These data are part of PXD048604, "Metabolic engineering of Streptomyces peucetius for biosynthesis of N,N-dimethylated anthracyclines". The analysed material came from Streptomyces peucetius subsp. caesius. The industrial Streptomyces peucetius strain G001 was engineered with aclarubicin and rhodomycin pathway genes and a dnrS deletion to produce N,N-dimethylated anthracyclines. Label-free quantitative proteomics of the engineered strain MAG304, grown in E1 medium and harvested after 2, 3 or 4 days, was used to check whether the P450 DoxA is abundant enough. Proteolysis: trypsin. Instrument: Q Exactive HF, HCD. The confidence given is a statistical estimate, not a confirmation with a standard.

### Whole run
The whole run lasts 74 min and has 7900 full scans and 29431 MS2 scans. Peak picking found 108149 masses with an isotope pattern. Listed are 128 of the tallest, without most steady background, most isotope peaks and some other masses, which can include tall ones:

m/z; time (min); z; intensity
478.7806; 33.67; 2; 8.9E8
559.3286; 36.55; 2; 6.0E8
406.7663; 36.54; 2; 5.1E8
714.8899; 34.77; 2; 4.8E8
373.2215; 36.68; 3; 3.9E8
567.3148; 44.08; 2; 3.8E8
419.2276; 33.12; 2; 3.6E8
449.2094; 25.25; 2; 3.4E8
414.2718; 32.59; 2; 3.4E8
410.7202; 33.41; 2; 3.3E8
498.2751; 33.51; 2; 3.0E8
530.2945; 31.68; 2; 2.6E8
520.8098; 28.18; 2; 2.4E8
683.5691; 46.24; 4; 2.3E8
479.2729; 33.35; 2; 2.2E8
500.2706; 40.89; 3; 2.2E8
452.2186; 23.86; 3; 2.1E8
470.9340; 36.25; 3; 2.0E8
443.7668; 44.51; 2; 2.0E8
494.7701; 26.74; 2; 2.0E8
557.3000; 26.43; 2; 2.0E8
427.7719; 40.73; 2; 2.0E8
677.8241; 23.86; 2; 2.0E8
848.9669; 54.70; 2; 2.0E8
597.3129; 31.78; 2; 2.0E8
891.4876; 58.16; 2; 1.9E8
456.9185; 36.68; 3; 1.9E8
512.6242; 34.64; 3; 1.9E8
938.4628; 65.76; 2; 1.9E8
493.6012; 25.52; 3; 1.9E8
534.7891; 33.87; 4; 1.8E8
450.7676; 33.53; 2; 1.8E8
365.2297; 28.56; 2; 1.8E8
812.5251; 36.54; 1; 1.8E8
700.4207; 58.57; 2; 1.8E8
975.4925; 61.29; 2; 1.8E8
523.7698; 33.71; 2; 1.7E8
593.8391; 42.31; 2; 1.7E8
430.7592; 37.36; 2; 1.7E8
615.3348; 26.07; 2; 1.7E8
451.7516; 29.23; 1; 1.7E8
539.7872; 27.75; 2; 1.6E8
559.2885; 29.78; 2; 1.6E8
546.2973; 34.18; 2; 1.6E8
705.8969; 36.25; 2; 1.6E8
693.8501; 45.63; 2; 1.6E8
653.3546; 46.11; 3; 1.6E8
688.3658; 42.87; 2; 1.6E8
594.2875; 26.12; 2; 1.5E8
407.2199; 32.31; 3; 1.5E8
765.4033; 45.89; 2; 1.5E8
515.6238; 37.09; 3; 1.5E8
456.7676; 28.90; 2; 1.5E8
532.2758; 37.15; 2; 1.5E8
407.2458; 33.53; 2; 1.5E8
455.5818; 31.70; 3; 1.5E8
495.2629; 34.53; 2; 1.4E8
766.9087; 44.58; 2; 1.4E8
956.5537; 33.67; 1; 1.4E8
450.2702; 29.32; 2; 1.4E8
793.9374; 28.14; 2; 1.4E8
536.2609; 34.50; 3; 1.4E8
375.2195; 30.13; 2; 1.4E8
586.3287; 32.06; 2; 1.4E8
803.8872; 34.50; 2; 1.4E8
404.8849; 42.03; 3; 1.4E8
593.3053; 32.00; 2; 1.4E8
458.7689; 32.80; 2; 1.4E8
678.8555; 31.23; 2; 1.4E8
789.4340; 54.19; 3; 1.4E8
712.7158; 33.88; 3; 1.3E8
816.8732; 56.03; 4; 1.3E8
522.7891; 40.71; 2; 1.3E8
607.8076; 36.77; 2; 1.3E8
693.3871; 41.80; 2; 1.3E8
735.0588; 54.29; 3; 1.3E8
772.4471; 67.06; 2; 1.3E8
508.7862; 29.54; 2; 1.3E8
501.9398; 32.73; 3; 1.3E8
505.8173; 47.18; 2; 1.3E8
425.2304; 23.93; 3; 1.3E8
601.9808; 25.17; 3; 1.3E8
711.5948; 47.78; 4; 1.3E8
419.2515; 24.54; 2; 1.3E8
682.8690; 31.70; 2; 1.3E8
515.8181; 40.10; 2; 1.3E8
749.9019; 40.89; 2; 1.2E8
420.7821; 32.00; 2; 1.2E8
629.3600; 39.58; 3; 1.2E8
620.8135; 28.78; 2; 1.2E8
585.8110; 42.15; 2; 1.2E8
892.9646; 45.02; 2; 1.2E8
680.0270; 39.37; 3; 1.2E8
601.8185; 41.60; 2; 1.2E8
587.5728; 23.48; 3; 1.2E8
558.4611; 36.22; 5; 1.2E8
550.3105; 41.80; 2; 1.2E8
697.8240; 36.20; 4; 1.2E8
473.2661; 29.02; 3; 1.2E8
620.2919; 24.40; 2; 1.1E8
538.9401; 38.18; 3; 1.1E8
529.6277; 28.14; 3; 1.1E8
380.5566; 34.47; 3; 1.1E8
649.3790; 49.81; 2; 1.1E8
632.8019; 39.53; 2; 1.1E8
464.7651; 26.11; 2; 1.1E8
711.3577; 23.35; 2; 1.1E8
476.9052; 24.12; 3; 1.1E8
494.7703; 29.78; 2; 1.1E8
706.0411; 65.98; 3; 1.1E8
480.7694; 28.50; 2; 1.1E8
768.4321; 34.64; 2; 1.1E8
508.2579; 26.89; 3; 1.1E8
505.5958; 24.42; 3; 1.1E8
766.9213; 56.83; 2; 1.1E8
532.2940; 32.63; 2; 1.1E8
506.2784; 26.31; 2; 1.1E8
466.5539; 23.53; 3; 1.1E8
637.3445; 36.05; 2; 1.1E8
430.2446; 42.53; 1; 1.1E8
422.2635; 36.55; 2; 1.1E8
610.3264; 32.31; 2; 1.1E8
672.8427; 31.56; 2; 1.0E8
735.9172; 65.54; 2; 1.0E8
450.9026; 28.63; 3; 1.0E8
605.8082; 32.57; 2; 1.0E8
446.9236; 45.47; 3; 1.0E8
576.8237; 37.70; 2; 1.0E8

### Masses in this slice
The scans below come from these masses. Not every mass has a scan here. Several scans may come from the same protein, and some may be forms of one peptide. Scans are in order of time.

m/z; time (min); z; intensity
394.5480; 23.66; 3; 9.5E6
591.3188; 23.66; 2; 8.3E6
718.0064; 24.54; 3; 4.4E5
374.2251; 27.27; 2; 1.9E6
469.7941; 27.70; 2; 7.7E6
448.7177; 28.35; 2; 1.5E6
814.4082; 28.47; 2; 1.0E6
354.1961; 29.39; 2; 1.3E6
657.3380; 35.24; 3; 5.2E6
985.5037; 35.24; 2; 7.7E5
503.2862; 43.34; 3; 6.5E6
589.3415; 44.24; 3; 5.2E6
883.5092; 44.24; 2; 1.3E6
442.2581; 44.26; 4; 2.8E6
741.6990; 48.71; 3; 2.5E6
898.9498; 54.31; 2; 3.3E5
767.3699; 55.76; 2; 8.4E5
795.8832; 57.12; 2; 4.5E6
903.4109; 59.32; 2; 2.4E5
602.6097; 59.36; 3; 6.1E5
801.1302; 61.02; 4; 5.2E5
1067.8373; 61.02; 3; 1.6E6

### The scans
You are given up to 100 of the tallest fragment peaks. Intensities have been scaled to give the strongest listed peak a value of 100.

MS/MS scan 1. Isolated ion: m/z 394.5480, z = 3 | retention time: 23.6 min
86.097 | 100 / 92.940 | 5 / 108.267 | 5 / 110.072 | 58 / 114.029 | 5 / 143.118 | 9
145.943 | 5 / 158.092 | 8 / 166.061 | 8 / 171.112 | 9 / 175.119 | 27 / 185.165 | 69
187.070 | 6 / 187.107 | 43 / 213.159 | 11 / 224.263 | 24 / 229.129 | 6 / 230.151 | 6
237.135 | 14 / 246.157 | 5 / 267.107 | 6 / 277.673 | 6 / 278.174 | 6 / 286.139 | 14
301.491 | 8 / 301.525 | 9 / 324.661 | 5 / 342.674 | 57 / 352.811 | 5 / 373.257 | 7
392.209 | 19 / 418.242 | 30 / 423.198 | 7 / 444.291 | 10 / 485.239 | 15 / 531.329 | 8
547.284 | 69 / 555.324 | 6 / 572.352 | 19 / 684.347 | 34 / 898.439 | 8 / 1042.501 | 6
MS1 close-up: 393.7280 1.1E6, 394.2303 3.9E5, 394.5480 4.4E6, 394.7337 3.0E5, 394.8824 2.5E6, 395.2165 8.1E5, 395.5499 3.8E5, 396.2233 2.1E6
Call: LVADVHEATAR - 0.99
Peaks accounted for: 86.10 immonium L/I; 110.07 immonium H; 143.12 internal VA-CO; 158.09 y1-NH3; 171.11 internal VA; 175.12 y1; 185.17 a2; 187.07 internal AD; 213.16 b2; 229.13 y2-NH3; 237.14 internal VH; 246.16 y2; 267.11 internal HE; 286.14 internal VAD; 342.67 y6^2+; 392.21 y7^2+; 418.24 y4; 423.20 internal ADVH; 485.24 y9^2+; 547.28 y5; 684.35 y6; 898.44 y8

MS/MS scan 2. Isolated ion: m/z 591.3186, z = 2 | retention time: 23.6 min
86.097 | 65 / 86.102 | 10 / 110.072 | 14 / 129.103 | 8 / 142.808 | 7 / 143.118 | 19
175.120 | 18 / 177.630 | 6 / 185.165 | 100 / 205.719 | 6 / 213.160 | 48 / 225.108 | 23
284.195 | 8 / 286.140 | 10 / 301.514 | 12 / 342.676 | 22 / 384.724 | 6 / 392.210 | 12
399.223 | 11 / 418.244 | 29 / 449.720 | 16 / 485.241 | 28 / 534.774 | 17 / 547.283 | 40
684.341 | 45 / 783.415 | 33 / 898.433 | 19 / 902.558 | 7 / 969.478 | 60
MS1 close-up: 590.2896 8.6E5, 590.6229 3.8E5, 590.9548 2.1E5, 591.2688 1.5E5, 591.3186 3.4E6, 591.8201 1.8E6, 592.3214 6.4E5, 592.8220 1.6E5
Same neutral mass as scan 1, at another charge and at about the same time. The peaks in common include scan 1's y1, y4, y5, y6, y6^2+, y7^2+, y8 and y9^2+.
Call: LVADVHEATAR - 0.99
Peaks accounted for: 86.10 immonium L/I; 110.07 immonium H; 175.12 y1; 185.17 a2; 213.16 b2; 284.20 b3; 286.14 internal VAD; 342.68 y6^2+; 392.21 y7^2+; 399.22 b4; 418.24 y4; 449.72 y8^2+; 485.24 y9^2+; 534.77 y10^2+; 547.28 y5; 684.34 y6; 783.42 y7; 898.43 y8; 969.48 y9

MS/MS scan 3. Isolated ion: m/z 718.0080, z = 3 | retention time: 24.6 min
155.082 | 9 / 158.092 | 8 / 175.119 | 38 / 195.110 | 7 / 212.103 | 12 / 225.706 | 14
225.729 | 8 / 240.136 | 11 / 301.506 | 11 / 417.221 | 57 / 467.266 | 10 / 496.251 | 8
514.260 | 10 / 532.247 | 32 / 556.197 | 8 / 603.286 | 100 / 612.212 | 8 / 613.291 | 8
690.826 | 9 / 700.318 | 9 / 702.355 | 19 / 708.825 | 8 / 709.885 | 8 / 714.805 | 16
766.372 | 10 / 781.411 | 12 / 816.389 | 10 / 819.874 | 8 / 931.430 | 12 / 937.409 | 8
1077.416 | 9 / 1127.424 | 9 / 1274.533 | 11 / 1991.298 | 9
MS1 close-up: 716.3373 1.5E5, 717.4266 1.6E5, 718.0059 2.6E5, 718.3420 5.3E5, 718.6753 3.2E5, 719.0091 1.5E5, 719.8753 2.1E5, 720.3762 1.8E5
Call: EKANAPIGPGGGGDDNVADGNAR - 0.99
Peaks accounted for: 155.08 internal GP; 158.09 y1-NH3; 175.12 y1; 212.10 internal GPG; 240.14 b2-H2O; 417.22 y4; 496.25 b5-H2O; 514.26 b5; 532.25 y5; 603.29 y6; 702.36 y7; 714.81 y16^2+; 766.37 b17-H2O^2+; 781.41 b8; 816.39 y8; 819.87 y18^2+; 931.43 y9; 1274.53 y14

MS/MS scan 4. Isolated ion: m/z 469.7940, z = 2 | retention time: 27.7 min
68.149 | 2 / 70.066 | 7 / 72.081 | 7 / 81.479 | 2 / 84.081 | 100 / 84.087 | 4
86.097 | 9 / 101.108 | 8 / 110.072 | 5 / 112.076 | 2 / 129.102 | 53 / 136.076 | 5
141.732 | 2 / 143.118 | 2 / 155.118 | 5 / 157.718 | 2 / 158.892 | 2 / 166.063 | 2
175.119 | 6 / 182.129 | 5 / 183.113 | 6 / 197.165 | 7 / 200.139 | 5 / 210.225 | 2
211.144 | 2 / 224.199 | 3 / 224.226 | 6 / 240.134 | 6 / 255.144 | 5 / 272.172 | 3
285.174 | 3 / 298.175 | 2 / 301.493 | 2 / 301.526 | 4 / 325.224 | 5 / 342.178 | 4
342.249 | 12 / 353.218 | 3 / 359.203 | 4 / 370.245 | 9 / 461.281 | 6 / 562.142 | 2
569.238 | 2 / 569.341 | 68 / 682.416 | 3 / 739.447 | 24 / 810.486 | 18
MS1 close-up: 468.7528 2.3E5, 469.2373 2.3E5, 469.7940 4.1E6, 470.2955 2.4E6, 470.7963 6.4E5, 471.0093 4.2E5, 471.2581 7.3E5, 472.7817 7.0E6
Call: KAGLPISPR - 0.99
Peaks accounted for: 70.07 immonium P; 84.08 immonium K-NH3; 86.10 immonium L/I; 101.11 a1; 175.12 y1; 182.13 b2-H2O; 183.11 b2-NH3; 200.14 b2; 211.14 internal LP; 240.13 b3-NH3; 255.14 y2-NH3; 272.17 y2; 285.17 y5^2+; 298.18 internal PIS; 342.18 y3-NH3; 342.25 a4; 353.22 b4-NH3; 359.20 y3; 370.25 b4; 461.28 p-NH3^2+; 569.34 y5; 739.45 y7; 810.49 y8

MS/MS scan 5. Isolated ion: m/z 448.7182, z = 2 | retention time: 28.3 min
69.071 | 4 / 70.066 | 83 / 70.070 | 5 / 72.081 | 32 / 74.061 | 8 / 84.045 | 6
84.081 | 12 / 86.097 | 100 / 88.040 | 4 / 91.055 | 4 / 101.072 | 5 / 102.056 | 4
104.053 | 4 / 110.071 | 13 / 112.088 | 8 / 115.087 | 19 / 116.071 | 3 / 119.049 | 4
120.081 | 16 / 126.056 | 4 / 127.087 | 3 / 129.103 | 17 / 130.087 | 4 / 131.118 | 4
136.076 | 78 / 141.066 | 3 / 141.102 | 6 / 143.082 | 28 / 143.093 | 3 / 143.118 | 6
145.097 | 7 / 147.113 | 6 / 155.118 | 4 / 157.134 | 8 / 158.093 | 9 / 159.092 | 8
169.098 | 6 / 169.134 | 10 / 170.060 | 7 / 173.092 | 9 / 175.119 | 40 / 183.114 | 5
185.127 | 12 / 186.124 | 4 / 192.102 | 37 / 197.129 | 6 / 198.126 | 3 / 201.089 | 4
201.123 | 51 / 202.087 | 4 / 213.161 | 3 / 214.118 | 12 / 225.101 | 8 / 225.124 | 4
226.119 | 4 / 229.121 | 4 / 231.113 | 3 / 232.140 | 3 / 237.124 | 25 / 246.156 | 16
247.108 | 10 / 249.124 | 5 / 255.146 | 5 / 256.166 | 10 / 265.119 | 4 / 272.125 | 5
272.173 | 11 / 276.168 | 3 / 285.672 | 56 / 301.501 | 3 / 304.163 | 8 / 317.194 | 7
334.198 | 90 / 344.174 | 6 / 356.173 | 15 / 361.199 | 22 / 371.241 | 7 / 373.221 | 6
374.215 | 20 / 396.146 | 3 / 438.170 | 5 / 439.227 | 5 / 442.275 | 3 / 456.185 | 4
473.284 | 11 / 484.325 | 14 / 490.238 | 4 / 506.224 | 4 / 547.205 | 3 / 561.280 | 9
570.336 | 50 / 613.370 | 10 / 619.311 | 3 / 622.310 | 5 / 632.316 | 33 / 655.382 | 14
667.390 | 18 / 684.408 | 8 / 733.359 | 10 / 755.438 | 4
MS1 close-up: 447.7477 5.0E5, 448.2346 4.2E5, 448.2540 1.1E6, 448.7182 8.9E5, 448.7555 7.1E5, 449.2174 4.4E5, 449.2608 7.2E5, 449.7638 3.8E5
Call: YTAAEWR - 0.99
Peaks accounted for: 74.06 immonium T; 84.05 immonium E-H2O; 102.06 immonium E; 112.09 immonium R-NH3; 136.08 immonium Y; 158.09 y1-NH3; 159.09 immonium W; 175.12 y1; 237.12 a2; 247.11 b2-H2O; 265.12 b2; 344.17 y2-NH3; 361.20 y2; 490.24 y3; 561.28 y4; 632.32 y5; 733.36 y6

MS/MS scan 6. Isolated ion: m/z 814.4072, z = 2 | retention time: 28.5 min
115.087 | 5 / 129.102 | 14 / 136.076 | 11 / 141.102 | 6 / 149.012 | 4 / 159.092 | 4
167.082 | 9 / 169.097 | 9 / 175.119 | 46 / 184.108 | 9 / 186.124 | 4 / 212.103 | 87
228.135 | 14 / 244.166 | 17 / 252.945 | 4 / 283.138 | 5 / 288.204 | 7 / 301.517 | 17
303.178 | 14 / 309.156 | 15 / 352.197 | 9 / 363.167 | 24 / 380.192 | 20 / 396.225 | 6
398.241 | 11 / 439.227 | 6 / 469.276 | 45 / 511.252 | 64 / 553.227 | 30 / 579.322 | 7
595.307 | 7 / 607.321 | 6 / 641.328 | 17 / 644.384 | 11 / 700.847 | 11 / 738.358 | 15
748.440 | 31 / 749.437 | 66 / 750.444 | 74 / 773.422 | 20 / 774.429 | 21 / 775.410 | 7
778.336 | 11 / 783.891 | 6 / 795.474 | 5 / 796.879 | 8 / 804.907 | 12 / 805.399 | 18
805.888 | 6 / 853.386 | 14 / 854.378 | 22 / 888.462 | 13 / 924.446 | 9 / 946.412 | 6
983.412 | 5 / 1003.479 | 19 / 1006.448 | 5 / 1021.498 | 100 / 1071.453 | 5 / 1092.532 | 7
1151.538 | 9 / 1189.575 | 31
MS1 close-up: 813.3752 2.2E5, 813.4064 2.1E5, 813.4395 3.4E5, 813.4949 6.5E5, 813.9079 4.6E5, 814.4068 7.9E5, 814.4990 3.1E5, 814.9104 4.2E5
Call: AGVPNPAPPADGN[+0.9840]GPAPK - 0.90
Peaks accounted for: 129.10 y1-H2O; 228.14 b3; 244.17 y2; 283.14 internal NPA; 309.16 internal PNP; 380.19 internal PNPA; 439.23 b5; 469.28 y5; 511.25 y11^2+; 553.23 internal PPADGN[+0.9840]; 579.32 a7; 595.31 y13^2+; 607.32 b7; 641.33 y7; 700.85 y15^2+; 805.40 p-H2O^2+; 805.89 p-NH3^2+; 924.45 y10; 1003.48 y11-H2O; 1021.50 y11; 1092.53 y12; 1189.58 y13

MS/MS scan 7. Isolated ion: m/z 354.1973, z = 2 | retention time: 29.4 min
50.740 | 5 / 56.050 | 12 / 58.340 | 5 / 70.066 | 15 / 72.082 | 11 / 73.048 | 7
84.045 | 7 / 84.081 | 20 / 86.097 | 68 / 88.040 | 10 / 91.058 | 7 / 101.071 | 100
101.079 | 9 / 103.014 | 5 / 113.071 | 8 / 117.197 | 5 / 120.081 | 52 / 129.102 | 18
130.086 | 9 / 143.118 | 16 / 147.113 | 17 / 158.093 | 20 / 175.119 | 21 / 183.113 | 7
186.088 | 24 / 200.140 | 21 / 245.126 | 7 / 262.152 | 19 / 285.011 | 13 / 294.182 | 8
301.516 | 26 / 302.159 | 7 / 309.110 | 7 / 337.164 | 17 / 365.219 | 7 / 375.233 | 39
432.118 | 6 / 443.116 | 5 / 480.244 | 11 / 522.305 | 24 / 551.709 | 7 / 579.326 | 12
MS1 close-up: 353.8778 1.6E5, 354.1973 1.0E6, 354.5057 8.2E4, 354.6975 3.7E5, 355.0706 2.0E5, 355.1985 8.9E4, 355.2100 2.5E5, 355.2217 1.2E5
Call: AGGTVFR - 0.35
Peaks accounted for: 72.08 immonium V; 101.07 a2; 120.08 immonium F; 158.09 a3; 175.12 y1; 186.09 b3; 522.31 y4; 579.33 y5

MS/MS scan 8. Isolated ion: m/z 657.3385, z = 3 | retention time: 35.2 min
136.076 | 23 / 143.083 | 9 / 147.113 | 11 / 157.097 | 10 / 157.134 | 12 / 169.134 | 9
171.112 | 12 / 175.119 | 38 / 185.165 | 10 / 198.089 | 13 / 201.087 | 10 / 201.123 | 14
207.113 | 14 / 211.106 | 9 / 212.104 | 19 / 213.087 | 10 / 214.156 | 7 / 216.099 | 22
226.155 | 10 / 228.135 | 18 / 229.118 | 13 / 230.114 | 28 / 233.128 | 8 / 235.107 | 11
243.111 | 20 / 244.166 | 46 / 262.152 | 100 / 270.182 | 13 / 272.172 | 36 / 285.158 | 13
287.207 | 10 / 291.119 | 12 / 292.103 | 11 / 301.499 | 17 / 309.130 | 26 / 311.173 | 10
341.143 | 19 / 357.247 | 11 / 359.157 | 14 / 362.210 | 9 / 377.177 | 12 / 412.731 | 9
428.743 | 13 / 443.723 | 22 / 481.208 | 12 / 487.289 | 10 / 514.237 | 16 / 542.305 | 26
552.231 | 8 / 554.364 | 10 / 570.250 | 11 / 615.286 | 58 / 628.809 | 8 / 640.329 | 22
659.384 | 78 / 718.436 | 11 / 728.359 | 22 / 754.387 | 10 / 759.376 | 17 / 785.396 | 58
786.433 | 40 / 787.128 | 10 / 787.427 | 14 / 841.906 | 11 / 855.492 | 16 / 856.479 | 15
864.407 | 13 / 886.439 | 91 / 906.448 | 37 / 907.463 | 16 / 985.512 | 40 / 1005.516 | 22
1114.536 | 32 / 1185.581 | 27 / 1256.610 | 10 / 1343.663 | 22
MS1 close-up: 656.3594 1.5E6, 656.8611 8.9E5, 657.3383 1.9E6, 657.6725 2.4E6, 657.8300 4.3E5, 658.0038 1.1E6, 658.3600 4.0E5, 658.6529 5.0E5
Call: LGVQTQSAAEVTGITHDSR - 0.99
Peaks accounted for: 171.11 b2; 175.12 y1; 212.10 internal SAA-H2O; 230.11 internal SAA; 262.15 y2; 270.18 b3; 285.16 internal GVQ; 359.16 internal SAAE; 377.18 y3; 443.72 y8^2+; 514.24 y4; 615.29 y5; 628.81 y12^2+; 728.36 y6; 785.40 y7; 841.91 y16-H2O^2+; 886.44 y8; 985.51 b10; 1114.54 y10; 1185.58 y11; 1256.61 y12; 1343.66 y13

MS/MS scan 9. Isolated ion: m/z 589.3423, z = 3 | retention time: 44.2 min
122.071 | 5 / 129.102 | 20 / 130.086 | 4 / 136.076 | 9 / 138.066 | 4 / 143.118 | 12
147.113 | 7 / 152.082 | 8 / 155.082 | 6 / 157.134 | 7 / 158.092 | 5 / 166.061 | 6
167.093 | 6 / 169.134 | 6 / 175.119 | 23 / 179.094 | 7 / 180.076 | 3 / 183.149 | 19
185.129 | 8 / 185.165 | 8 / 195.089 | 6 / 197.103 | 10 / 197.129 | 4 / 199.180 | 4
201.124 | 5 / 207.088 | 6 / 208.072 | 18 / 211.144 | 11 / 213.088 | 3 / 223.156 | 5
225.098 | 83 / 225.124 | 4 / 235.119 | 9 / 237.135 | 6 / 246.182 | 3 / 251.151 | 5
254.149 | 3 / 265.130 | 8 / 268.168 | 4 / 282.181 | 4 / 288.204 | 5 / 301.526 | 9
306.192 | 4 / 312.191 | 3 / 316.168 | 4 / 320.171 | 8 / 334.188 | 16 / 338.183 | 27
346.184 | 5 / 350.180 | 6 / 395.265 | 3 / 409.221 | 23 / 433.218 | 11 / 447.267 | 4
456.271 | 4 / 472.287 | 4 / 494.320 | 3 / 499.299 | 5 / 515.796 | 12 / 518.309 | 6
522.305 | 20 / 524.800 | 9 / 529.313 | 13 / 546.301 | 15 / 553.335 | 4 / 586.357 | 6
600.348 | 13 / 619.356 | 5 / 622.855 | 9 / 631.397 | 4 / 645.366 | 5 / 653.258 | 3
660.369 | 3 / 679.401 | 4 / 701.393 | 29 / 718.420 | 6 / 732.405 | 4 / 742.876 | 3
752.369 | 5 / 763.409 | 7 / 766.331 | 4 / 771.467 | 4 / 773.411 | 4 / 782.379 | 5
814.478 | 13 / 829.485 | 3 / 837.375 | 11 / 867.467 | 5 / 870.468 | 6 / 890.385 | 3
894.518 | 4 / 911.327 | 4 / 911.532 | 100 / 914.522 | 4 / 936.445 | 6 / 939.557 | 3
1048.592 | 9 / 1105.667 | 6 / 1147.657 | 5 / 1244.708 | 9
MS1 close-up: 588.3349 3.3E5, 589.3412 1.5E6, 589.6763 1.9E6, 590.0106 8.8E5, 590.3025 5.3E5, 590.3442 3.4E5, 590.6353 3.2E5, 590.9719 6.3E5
Call: SHLALPVHPLTAGPSLR - 0.99
Peaks accounted for: 155.08 internal GP; 157.13 internal LA-CO; 158.09 y1-NH3; 169.13 internal PV-CO; 175.12 y1; 183.15 internal LP-CO; 185.13 internal LA; 197.10 a2; 197.13 internal PV; 201.12 internal SL; 207.09 b2-H2O; 211.14 internal LP; 223.16 internal HL-CO; 225.10 b2; 235.12 internal HP; 237.14 internal VH; 251.15 internal HL; 282.18 internal ALP; 288.20 y2; 312.19 internal PLT; 320.17 b3-H2O; 334.19 internal PVH; 338.18 b3; 395.27 internal LALP; 409.22 b4; 447.27 y9-H2O^2+; 456.27 y9^2+; 472.29 y4; 515.80 y10-H2O^2+; 522.31 b5; 524.80 y10^2+; 529.31 y5; 600.35 y6; 619.36 b6; 622.86 y12^2+; 679.40 y13^2+; 701.39 y7; 718.42 b7; 771.47 y15^2+; 814.48 y8; 911.53 y9; 1048.59 y10; 1147.66 y11; 1244.71 y12

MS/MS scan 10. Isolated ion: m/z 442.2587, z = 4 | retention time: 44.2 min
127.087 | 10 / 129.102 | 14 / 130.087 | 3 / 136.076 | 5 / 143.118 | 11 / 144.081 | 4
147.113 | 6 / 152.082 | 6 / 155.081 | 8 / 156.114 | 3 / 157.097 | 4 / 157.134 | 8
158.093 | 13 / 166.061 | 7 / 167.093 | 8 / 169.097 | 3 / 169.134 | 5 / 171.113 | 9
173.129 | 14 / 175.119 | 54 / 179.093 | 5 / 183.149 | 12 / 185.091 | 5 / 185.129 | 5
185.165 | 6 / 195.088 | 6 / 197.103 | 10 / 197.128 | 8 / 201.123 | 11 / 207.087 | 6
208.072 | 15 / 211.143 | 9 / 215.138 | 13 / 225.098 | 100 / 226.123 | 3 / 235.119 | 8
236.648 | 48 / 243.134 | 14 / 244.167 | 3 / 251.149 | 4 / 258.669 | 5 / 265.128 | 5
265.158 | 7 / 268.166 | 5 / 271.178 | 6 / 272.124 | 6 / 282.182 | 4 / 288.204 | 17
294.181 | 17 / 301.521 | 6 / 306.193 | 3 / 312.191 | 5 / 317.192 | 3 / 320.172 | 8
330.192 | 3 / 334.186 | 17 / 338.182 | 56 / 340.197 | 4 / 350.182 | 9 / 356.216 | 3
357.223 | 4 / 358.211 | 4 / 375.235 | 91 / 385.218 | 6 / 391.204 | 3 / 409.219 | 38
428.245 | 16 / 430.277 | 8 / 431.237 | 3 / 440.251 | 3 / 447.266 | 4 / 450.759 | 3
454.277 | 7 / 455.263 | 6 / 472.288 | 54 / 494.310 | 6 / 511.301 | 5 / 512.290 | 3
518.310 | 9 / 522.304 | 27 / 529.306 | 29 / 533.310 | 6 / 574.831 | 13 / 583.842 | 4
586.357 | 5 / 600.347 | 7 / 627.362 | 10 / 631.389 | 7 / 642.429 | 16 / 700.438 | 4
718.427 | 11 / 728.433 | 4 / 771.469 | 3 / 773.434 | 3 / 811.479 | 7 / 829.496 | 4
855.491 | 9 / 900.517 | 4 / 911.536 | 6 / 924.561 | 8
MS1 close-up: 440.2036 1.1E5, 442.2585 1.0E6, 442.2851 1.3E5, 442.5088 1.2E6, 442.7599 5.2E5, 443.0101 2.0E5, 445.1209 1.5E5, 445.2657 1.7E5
The same neutral mass as scan 9, in a different charge state and at about the same time. The peaks in common include that scan's b7, y1, y2, y4, y5, y6, y9 and y15^2+.
Call: SHLALPVHPLTAGPSLR - 0.99
Peaks accounted for: 127.09 internal GP-CO; 155.08 internal GP; 157.10 internal PS-CO; 157.13 internal LA-CO; 158.09 y1-NH3; 169.13 internal PV-CO; 173.13 internal SL-CO; 175.12 y1; 183.15 internal LP-CO; 185.09 internal PS; 185.13 internal LA; 197.10 a2; 197.13 internal PV; 201.12 internal SL; 207.09 b2-H2O; 211.14 internal LP; 215.14 internal LT; 225.10 b2; 235.12 internal HP; 236.65 y4^2+; 251.15 internal HL; 265.16 y5^2+; 271.18 y2-NH3; 282.18 internal ALP; 288.20 y2; 294.18 internal PLT-H2O; 312.19 internal PLT; 320.17 b3-H2O; 334.19 internal PVH; 338.18 b3; 357.22 y3-H2O; 358.21 y3-NH3; 375.24 y3; 409.22 b4; 428.25 b8^2+; 431.24 internal PVHP; 440.25 internal PLTAG; 447.27 y9-H2O^2+; 454.28 y4-H2O; 455.26 y4-NH3; 472.29 y4; 494.31 a5; 511.30 y5-H2O; 522.30 b5; 529.31 y5; 533.31 b10^2+; 574.83 b11-H2O^2+; 583.84 b11^2+; 600.35 y6; 718.43 b7; 771.47 y15^2+; 855.49 b8; 911.54 y9

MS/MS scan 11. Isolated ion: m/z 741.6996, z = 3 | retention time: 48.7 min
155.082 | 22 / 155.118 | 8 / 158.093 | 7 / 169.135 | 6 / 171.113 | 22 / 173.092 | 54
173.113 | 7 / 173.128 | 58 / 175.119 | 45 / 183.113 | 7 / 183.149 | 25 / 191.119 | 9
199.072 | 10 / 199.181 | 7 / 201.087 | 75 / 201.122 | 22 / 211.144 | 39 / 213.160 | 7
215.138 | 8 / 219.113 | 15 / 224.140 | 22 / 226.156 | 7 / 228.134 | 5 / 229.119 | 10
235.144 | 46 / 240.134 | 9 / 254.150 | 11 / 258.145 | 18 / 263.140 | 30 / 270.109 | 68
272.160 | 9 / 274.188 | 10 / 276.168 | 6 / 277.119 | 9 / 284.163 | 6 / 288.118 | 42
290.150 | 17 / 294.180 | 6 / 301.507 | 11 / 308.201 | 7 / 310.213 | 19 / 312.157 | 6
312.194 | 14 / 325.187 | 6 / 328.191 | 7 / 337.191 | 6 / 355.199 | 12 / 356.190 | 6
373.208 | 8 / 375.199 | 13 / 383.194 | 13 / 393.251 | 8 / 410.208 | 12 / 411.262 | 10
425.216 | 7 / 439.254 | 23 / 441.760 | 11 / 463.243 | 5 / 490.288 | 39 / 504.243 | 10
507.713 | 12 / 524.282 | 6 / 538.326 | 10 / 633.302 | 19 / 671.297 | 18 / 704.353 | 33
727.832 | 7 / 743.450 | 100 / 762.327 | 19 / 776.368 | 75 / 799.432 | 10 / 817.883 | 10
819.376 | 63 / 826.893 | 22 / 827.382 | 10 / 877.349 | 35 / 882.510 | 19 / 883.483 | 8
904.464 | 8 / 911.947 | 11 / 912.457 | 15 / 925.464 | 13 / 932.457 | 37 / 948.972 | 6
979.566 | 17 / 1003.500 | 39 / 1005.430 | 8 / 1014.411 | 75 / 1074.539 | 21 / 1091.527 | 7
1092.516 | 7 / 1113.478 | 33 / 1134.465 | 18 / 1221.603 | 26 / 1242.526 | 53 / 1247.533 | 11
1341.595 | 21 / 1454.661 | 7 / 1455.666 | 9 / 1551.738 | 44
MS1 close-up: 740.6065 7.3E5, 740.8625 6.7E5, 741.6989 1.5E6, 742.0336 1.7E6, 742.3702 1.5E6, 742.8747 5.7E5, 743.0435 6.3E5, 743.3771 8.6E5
Call: AESIGLTPLVEVHDEEEAER - 0.99
Peaks accounted for: 158.09 y1-NH3; 171.11 internal IG; 173.09 a2; 173.13 internal SI-CO; 175.12 y1; 183.11 internal SI-H2O; 183.15 internal PL-CO; 201.09 b2; 201.12 internal SI; 211.14 internal PL; 213.16 internal LV; 215.14 internal LT; 229.12 internal VE; 240.13 internal SIG-H2O; 254.15 internal GLT-H2O; 258.15 internal SIG; 270.11 b3-H2O; 272.16 internal GLT; 288.12 b3; 294.18 internal LTP-H2O; 310.21 internal PLV; 312.19 internal LTP; 375.20 y3; 383.19 b4-H2O; 411.26 internal TPLV; 439.25 internal PLVE; 504.24 y4; 507.71 y8^2+; 538.33 internal PLVEV; 671.30 y11^2+; 762.33 y6; 776.37 y13^2+; 817.88 y14-H2O^2+; 826.89 y14^2+; 877.35 y7; 911.95 y16^2+; 1003.50 y18-NH3^2+; 1014.41 y8; 1113.48 y9; 1242.53 y10; 1341.60 y11; 1454.66 y12; 1455.67 y12 M+1; 1551.74 y13

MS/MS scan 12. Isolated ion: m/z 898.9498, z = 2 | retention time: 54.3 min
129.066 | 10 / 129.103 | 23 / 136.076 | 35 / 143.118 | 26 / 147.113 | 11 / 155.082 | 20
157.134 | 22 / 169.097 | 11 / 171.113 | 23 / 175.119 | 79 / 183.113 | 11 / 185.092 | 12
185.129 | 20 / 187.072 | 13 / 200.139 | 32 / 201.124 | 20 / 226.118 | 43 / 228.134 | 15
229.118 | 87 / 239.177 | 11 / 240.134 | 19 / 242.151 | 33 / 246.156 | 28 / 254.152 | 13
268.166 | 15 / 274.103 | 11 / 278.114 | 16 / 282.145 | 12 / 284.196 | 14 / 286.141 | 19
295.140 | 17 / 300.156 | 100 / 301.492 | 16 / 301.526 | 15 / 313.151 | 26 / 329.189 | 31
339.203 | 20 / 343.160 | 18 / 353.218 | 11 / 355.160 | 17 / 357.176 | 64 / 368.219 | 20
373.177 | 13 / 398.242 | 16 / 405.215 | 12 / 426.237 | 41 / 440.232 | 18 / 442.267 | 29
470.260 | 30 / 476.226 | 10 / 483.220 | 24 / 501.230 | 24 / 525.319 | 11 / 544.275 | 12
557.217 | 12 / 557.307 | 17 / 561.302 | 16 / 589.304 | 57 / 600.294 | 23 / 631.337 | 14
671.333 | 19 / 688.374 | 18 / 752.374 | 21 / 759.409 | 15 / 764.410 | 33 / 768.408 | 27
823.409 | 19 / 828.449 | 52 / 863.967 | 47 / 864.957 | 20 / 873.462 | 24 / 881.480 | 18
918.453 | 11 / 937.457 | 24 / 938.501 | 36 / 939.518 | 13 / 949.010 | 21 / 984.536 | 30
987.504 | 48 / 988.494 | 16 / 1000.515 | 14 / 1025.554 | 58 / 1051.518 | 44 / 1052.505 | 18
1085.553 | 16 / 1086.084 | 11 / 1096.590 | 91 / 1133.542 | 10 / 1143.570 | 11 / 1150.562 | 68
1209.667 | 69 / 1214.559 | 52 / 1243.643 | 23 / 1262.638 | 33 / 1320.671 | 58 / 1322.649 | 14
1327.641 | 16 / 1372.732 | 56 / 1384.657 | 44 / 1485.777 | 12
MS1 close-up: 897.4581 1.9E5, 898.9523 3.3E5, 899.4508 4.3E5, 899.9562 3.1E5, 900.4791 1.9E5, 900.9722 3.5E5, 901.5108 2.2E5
Call: IDALGLYNNAYLM[+15.9949]GPR - 0.90
Peaks accounted for: 136.08 immonium Y; 175.12 y1; 201.12 a2; 229.12 b2; 242.15 internal ALG; 282.15 b3-H2O; 284.20 internal LGL; 300.16 b3; 329.19 y3; 357.18 internal DALG; 442.27 a5; 470.26 b5; 476.23 y4; 589.30 y5; 688.37 y6-CH4SO; 752.37 y6; 759.41 y7-CH4SO; 823.41 y7; 937.46 y8; 987.50 y9-CH4SO; 1051.52 y9; 1150.56 y10-CH4SO; 1214.56 y10; 1320.67 y12-CH4SO; 1327.64 y11; 1384.66 y12

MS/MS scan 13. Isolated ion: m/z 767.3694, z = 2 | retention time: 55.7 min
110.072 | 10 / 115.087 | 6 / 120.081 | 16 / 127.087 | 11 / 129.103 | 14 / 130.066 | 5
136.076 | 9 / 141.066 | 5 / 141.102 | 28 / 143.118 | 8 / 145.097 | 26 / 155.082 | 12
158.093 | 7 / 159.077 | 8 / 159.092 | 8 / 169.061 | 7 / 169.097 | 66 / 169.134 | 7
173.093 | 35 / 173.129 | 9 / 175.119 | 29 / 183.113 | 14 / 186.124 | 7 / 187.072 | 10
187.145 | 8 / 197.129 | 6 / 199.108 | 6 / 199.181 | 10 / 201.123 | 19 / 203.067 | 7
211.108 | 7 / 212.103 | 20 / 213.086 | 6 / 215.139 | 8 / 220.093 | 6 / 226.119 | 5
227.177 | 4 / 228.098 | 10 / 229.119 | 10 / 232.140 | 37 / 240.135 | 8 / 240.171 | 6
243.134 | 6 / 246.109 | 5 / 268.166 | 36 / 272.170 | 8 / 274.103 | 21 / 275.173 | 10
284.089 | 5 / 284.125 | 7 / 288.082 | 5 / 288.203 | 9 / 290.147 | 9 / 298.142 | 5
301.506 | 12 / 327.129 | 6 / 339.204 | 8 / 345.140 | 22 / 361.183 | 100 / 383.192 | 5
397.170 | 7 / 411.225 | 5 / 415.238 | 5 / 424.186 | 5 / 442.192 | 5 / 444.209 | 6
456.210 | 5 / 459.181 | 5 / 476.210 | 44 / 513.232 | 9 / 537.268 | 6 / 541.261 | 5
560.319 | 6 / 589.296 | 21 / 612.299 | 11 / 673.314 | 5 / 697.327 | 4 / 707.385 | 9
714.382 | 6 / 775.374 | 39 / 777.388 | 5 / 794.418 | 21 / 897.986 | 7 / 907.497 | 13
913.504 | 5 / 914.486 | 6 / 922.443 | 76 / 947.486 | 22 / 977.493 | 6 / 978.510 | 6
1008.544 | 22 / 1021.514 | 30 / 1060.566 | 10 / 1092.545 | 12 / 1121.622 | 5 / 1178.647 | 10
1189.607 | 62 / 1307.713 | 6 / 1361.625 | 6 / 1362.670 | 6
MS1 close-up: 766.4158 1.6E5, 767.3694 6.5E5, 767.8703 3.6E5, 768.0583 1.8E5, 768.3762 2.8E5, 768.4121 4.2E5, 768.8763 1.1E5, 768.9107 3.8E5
Call: ATGDPAVFWLDEGR - 0.99
Peaks accounted for: 120.08 immonium F; 141.07 internal TG-H2O; 141.10 internal PA-CO; 145.10 a2; 155.08 b2-H2O; 158.09 y1-NH3; 159.08 internal TG; 159.09 immonium W; 169.06 internal EG-H2O; 169.10 internal PA; 173.09 b2; 175.12 y1; 187.07 internal EG; 201.12 internal LD-CO; 212.10 b3-H2O; 213.09 internal DP; 229.12 internal LD; 232.14 y2; 268.17 internal PAV; 274.10 internal TGD; 284.13 internal DPA; 327.13 b4-H2O; 345.14 b4; 361.18 y3; 383.19 internal DPAV; 415.24 internal PAVF; 424.19 b5-H2O; 442.19 b5; 459.18 y4-NH3; 476.21 y4; 513.23 b6; 589.30 y5; 612.30 b7; 775.37 y6; 922.44 y7; 1021.51 y8; 1092.55 y9; 1189.61 y10

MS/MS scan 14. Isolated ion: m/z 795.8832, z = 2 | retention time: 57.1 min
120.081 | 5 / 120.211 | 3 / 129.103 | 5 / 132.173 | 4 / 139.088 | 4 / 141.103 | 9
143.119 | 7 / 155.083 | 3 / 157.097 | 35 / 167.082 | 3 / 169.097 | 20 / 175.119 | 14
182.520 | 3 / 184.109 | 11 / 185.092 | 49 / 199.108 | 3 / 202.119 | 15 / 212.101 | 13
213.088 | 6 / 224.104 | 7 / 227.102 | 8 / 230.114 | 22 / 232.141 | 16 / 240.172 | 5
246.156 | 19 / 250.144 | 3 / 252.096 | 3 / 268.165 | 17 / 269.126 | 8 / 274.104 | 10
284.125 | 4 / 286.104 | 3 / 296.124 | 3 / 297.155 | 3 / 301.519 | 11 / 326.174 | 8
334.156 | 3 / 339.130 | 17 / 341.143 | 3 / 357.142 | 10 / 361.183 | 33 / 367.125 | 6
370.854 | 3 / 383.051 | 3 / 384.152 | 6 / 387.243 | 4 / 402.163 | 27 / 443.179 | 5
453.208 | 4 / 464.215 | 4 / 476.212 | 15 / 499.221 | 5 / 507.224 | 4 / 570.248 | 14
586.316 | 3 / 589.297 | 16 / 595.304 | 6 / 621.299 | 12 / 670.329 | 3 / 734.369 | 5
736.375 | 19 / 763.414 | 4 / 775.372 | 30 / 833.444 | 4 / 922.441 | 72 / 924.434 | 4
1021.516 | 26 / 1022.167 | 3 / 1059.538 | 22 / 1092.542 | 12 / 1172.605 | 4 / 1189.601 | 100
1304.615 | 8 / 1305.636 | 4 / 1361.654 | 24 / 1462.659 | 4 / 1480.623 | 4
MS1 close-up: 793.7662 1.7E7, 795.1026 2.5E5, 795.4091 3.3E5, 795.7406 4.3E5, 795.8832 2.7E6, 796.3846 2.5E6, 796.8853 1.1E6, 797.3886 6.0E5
Compared with scan 13, this peptide measures about 57.03 Da heavier. Recurring here: scan 13's y3, y4, y5, y6, y7, y8, y9 and y10. Moved by the same mass: scan 13's b2 to 230.11, b4 to 402.16, b5 to 499.22, b6 to 570.25.
Call: [+57.0215]-ATGDPAVFWLDEGR - 0.70
Peaks accounted for: 120.08 immonium F; 141.10 internal PA-CO; 169.10 internal PA; 175.12 y1; 185.09 internal DP-CO; 202.12 a2; 212.10 b2-H2O; 213.09 internal DP; 230.11 b2; 232.14 y2; 268.17 internal PAV; 269.13 b3-H2O; 274.10 internal TGD; 284.13 internal DPA; 334.16 internal FW; 341.14 internal GDPA; 361.18 y3; 384.15 b4-H2O; 402.16 b4; 453.21 y7-NH3^2+; 476.21 y4; 499.22 b5; 570.25 b6; 589.30 y5; 595.30 y10^2+; 775.37 y6; 922.44 y7; 1021.52 y8; 1092.54 y9; 1189.60 y10; 1304.62 y11; 1361.65 y12

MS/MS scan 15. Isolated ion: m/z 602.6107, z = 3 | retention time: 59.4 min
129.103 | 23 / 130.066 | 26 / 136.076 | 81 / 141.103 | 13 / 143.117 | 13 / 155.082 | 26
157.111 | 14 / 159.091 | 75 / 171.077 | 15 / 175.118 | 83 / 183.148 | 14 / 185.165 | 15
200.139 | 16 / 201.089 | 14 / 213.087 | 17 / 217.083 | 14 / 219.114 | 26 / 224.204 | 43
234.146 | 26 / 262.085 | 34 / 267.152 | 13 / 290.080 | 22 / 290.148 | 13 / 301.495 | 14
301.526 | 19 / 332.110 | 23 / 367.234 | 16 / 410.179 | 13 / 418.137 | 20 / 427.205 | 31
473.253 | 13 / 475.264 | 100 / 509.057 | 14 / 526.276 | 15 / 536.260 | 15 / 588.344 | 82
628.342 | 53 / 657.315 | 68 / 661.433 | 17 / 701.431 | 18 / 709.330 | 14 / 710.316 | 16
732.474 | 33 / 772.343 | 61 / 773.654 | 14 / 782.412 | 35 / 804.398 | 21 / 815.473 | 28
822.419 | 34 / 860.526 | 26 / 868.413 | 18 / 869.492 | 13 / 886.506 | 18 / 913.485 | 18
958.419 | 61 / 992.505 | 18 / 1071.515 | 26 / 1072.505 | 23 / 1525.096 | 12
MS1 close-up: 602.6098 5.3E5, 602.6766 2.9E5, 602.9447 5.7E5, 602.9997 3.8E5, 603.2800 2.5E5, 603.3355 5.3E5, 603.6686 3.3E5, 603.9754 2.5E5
Call: C[+57.0215]EQAFVLWDMVHDR - 0.99
Peaks accounted for: 159.09 immonium W; 175.12 y1; 262.09 a2; 290.08 b2; 290.15 y2; 410.18 y3-NH3; 418.14 b3; 427.21 y3; 526.28 y4; 536.26 y8^2+; 657.32 y5; 772.34 y6; 958.42 y7; 1071.52 y8

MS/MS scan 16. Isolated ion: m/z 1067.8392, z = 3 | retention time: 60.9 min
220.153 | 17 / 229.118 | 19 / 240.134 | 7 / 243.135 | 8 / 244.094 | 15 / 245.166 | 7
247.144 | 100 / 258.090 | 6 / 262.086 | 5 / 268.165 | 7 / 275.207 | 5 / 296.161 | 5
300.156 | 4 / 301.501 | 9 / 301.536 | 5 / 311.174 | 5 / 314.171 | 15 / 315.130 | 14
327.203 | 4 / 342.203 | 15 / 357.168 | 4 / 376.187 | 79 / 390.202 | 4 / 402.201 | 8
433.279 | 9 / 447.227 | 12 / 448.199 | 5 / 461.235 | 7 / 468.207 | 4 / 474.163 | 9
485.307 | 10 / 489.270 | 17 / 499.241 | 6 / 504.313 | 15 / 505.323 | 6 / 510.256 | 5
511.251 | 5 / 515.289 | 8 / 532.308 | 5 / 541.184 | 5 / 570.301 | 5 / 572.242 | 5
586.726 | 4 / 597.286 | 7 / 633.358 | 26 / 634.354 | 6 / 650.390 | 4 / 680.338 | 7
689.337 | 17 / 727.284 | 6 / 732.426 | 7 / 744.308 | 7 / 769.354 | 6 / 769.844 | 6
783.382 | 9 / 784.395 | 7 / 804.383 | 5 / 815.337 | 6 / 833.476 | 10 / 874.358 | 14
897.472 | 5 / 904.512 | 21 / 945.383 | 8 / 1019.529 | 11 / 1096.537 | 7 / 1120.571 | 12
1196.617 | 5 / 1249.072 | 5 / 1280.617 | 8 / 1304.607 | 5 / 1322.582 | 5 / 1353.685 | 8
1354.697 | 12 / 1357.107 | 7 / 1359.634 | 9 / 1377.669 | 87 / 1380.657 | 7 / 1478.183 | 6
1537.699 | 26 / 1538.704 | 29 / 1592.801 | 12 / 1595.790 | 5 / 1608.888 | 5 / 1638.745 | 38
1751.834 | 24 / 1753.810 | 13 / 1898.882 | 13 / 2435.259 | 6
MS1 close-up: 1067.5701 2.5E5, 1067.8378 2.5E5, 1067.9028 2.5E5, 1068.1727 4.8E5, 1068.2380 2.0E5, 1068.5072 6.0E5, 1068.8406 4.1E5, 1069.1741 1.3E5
Call: FVELAGDAAENWFLTC[+57.0215]PC[+57.0215]TDATVEAGTKK - 0.99
Peaks accounted for: 229.12 internal VE; 243.14 internal EL; 244.09 internal EN; 247.14 b2; 258.09 internal C[+57.0215]P; 262.09 internal TC[+57.0215]; 275.21 y2; 296.16 internal ELA-H2O; 300.16 internal VEA; 314.17 internal ELA; 315.13 internal AEN; 342.20 internal VEL; 376.19 b3; 433.28 y4; 448.20 internal NWF; 474.16 internal PC[+57.0215]TD; 489.27 b4; 504.31 y5; 633.36 y6; 680.34 y13-H2O^2+; 689.34 y13^2+; 732.43 y7; 769.35 y14^2+; 833.48 y8; 904.51 y9; 1019.53 y10; 1280.62 y12; 1357.11 y25^2+; 1377.67 y13; 1478.18 y27^2+; 1537.70 y14; 1538.70 y14 M+1; 1638.75 y15; 1751.83 y16; 1898.88 y17

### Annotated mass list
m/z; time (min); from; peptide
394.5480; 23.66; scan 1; LVADVHEATAR
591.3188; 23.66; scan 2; LVADVHEATAR
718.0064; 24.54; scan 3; EKANAPIGPGGGGDDNVADGNAR
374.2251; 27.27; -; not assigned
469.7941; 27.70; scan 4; KAGLPISPR
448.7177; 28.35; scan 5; YTAAEWR
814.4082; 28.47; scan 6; AGVPNPAPPADGN[+0.9840]GPAPK
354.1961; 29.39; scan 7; AGGTVFR (only a guess)
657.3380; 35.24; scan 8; LGVQTQSAAEVTGITHDSR
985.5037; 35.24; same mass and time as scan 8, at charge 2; LGVQTQSAAEVTGITHDSR
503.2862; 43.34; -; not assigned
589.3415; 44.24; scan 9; SHLALPVHPLTAGPSLR
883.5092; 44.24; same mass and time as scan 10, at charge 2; SHLALPVHPLTAGPSLR
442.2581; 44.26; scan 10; SHLALPVHPLTAGPSLR
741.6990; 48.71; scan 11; AESIGLTPLVEVHDEEEAER
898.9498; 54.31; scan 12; IDALGLYNNAYLM[+15.9949]GPR
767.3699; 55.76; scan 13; ATGDPAVFWLDEGR
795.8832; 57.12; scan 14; [+57.0215]-ATGDPAVFWLDEGR (uncertain)
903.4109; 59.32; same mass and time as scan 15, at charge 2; C[+57.0215]EQAFVLWDMVHDR
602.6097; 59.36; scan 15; C[+57.0215]EQAFVLWDMVHDR
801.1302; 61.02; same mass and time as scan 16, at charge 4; FVELAGDAAENWFLTC[+57.0215]PC[+57.0215]TDATVEAGTKK
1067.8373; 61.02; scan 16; FVELAGDAAENWFLTC[+57.0215]PC[+57.0215]TDATVEAGTKK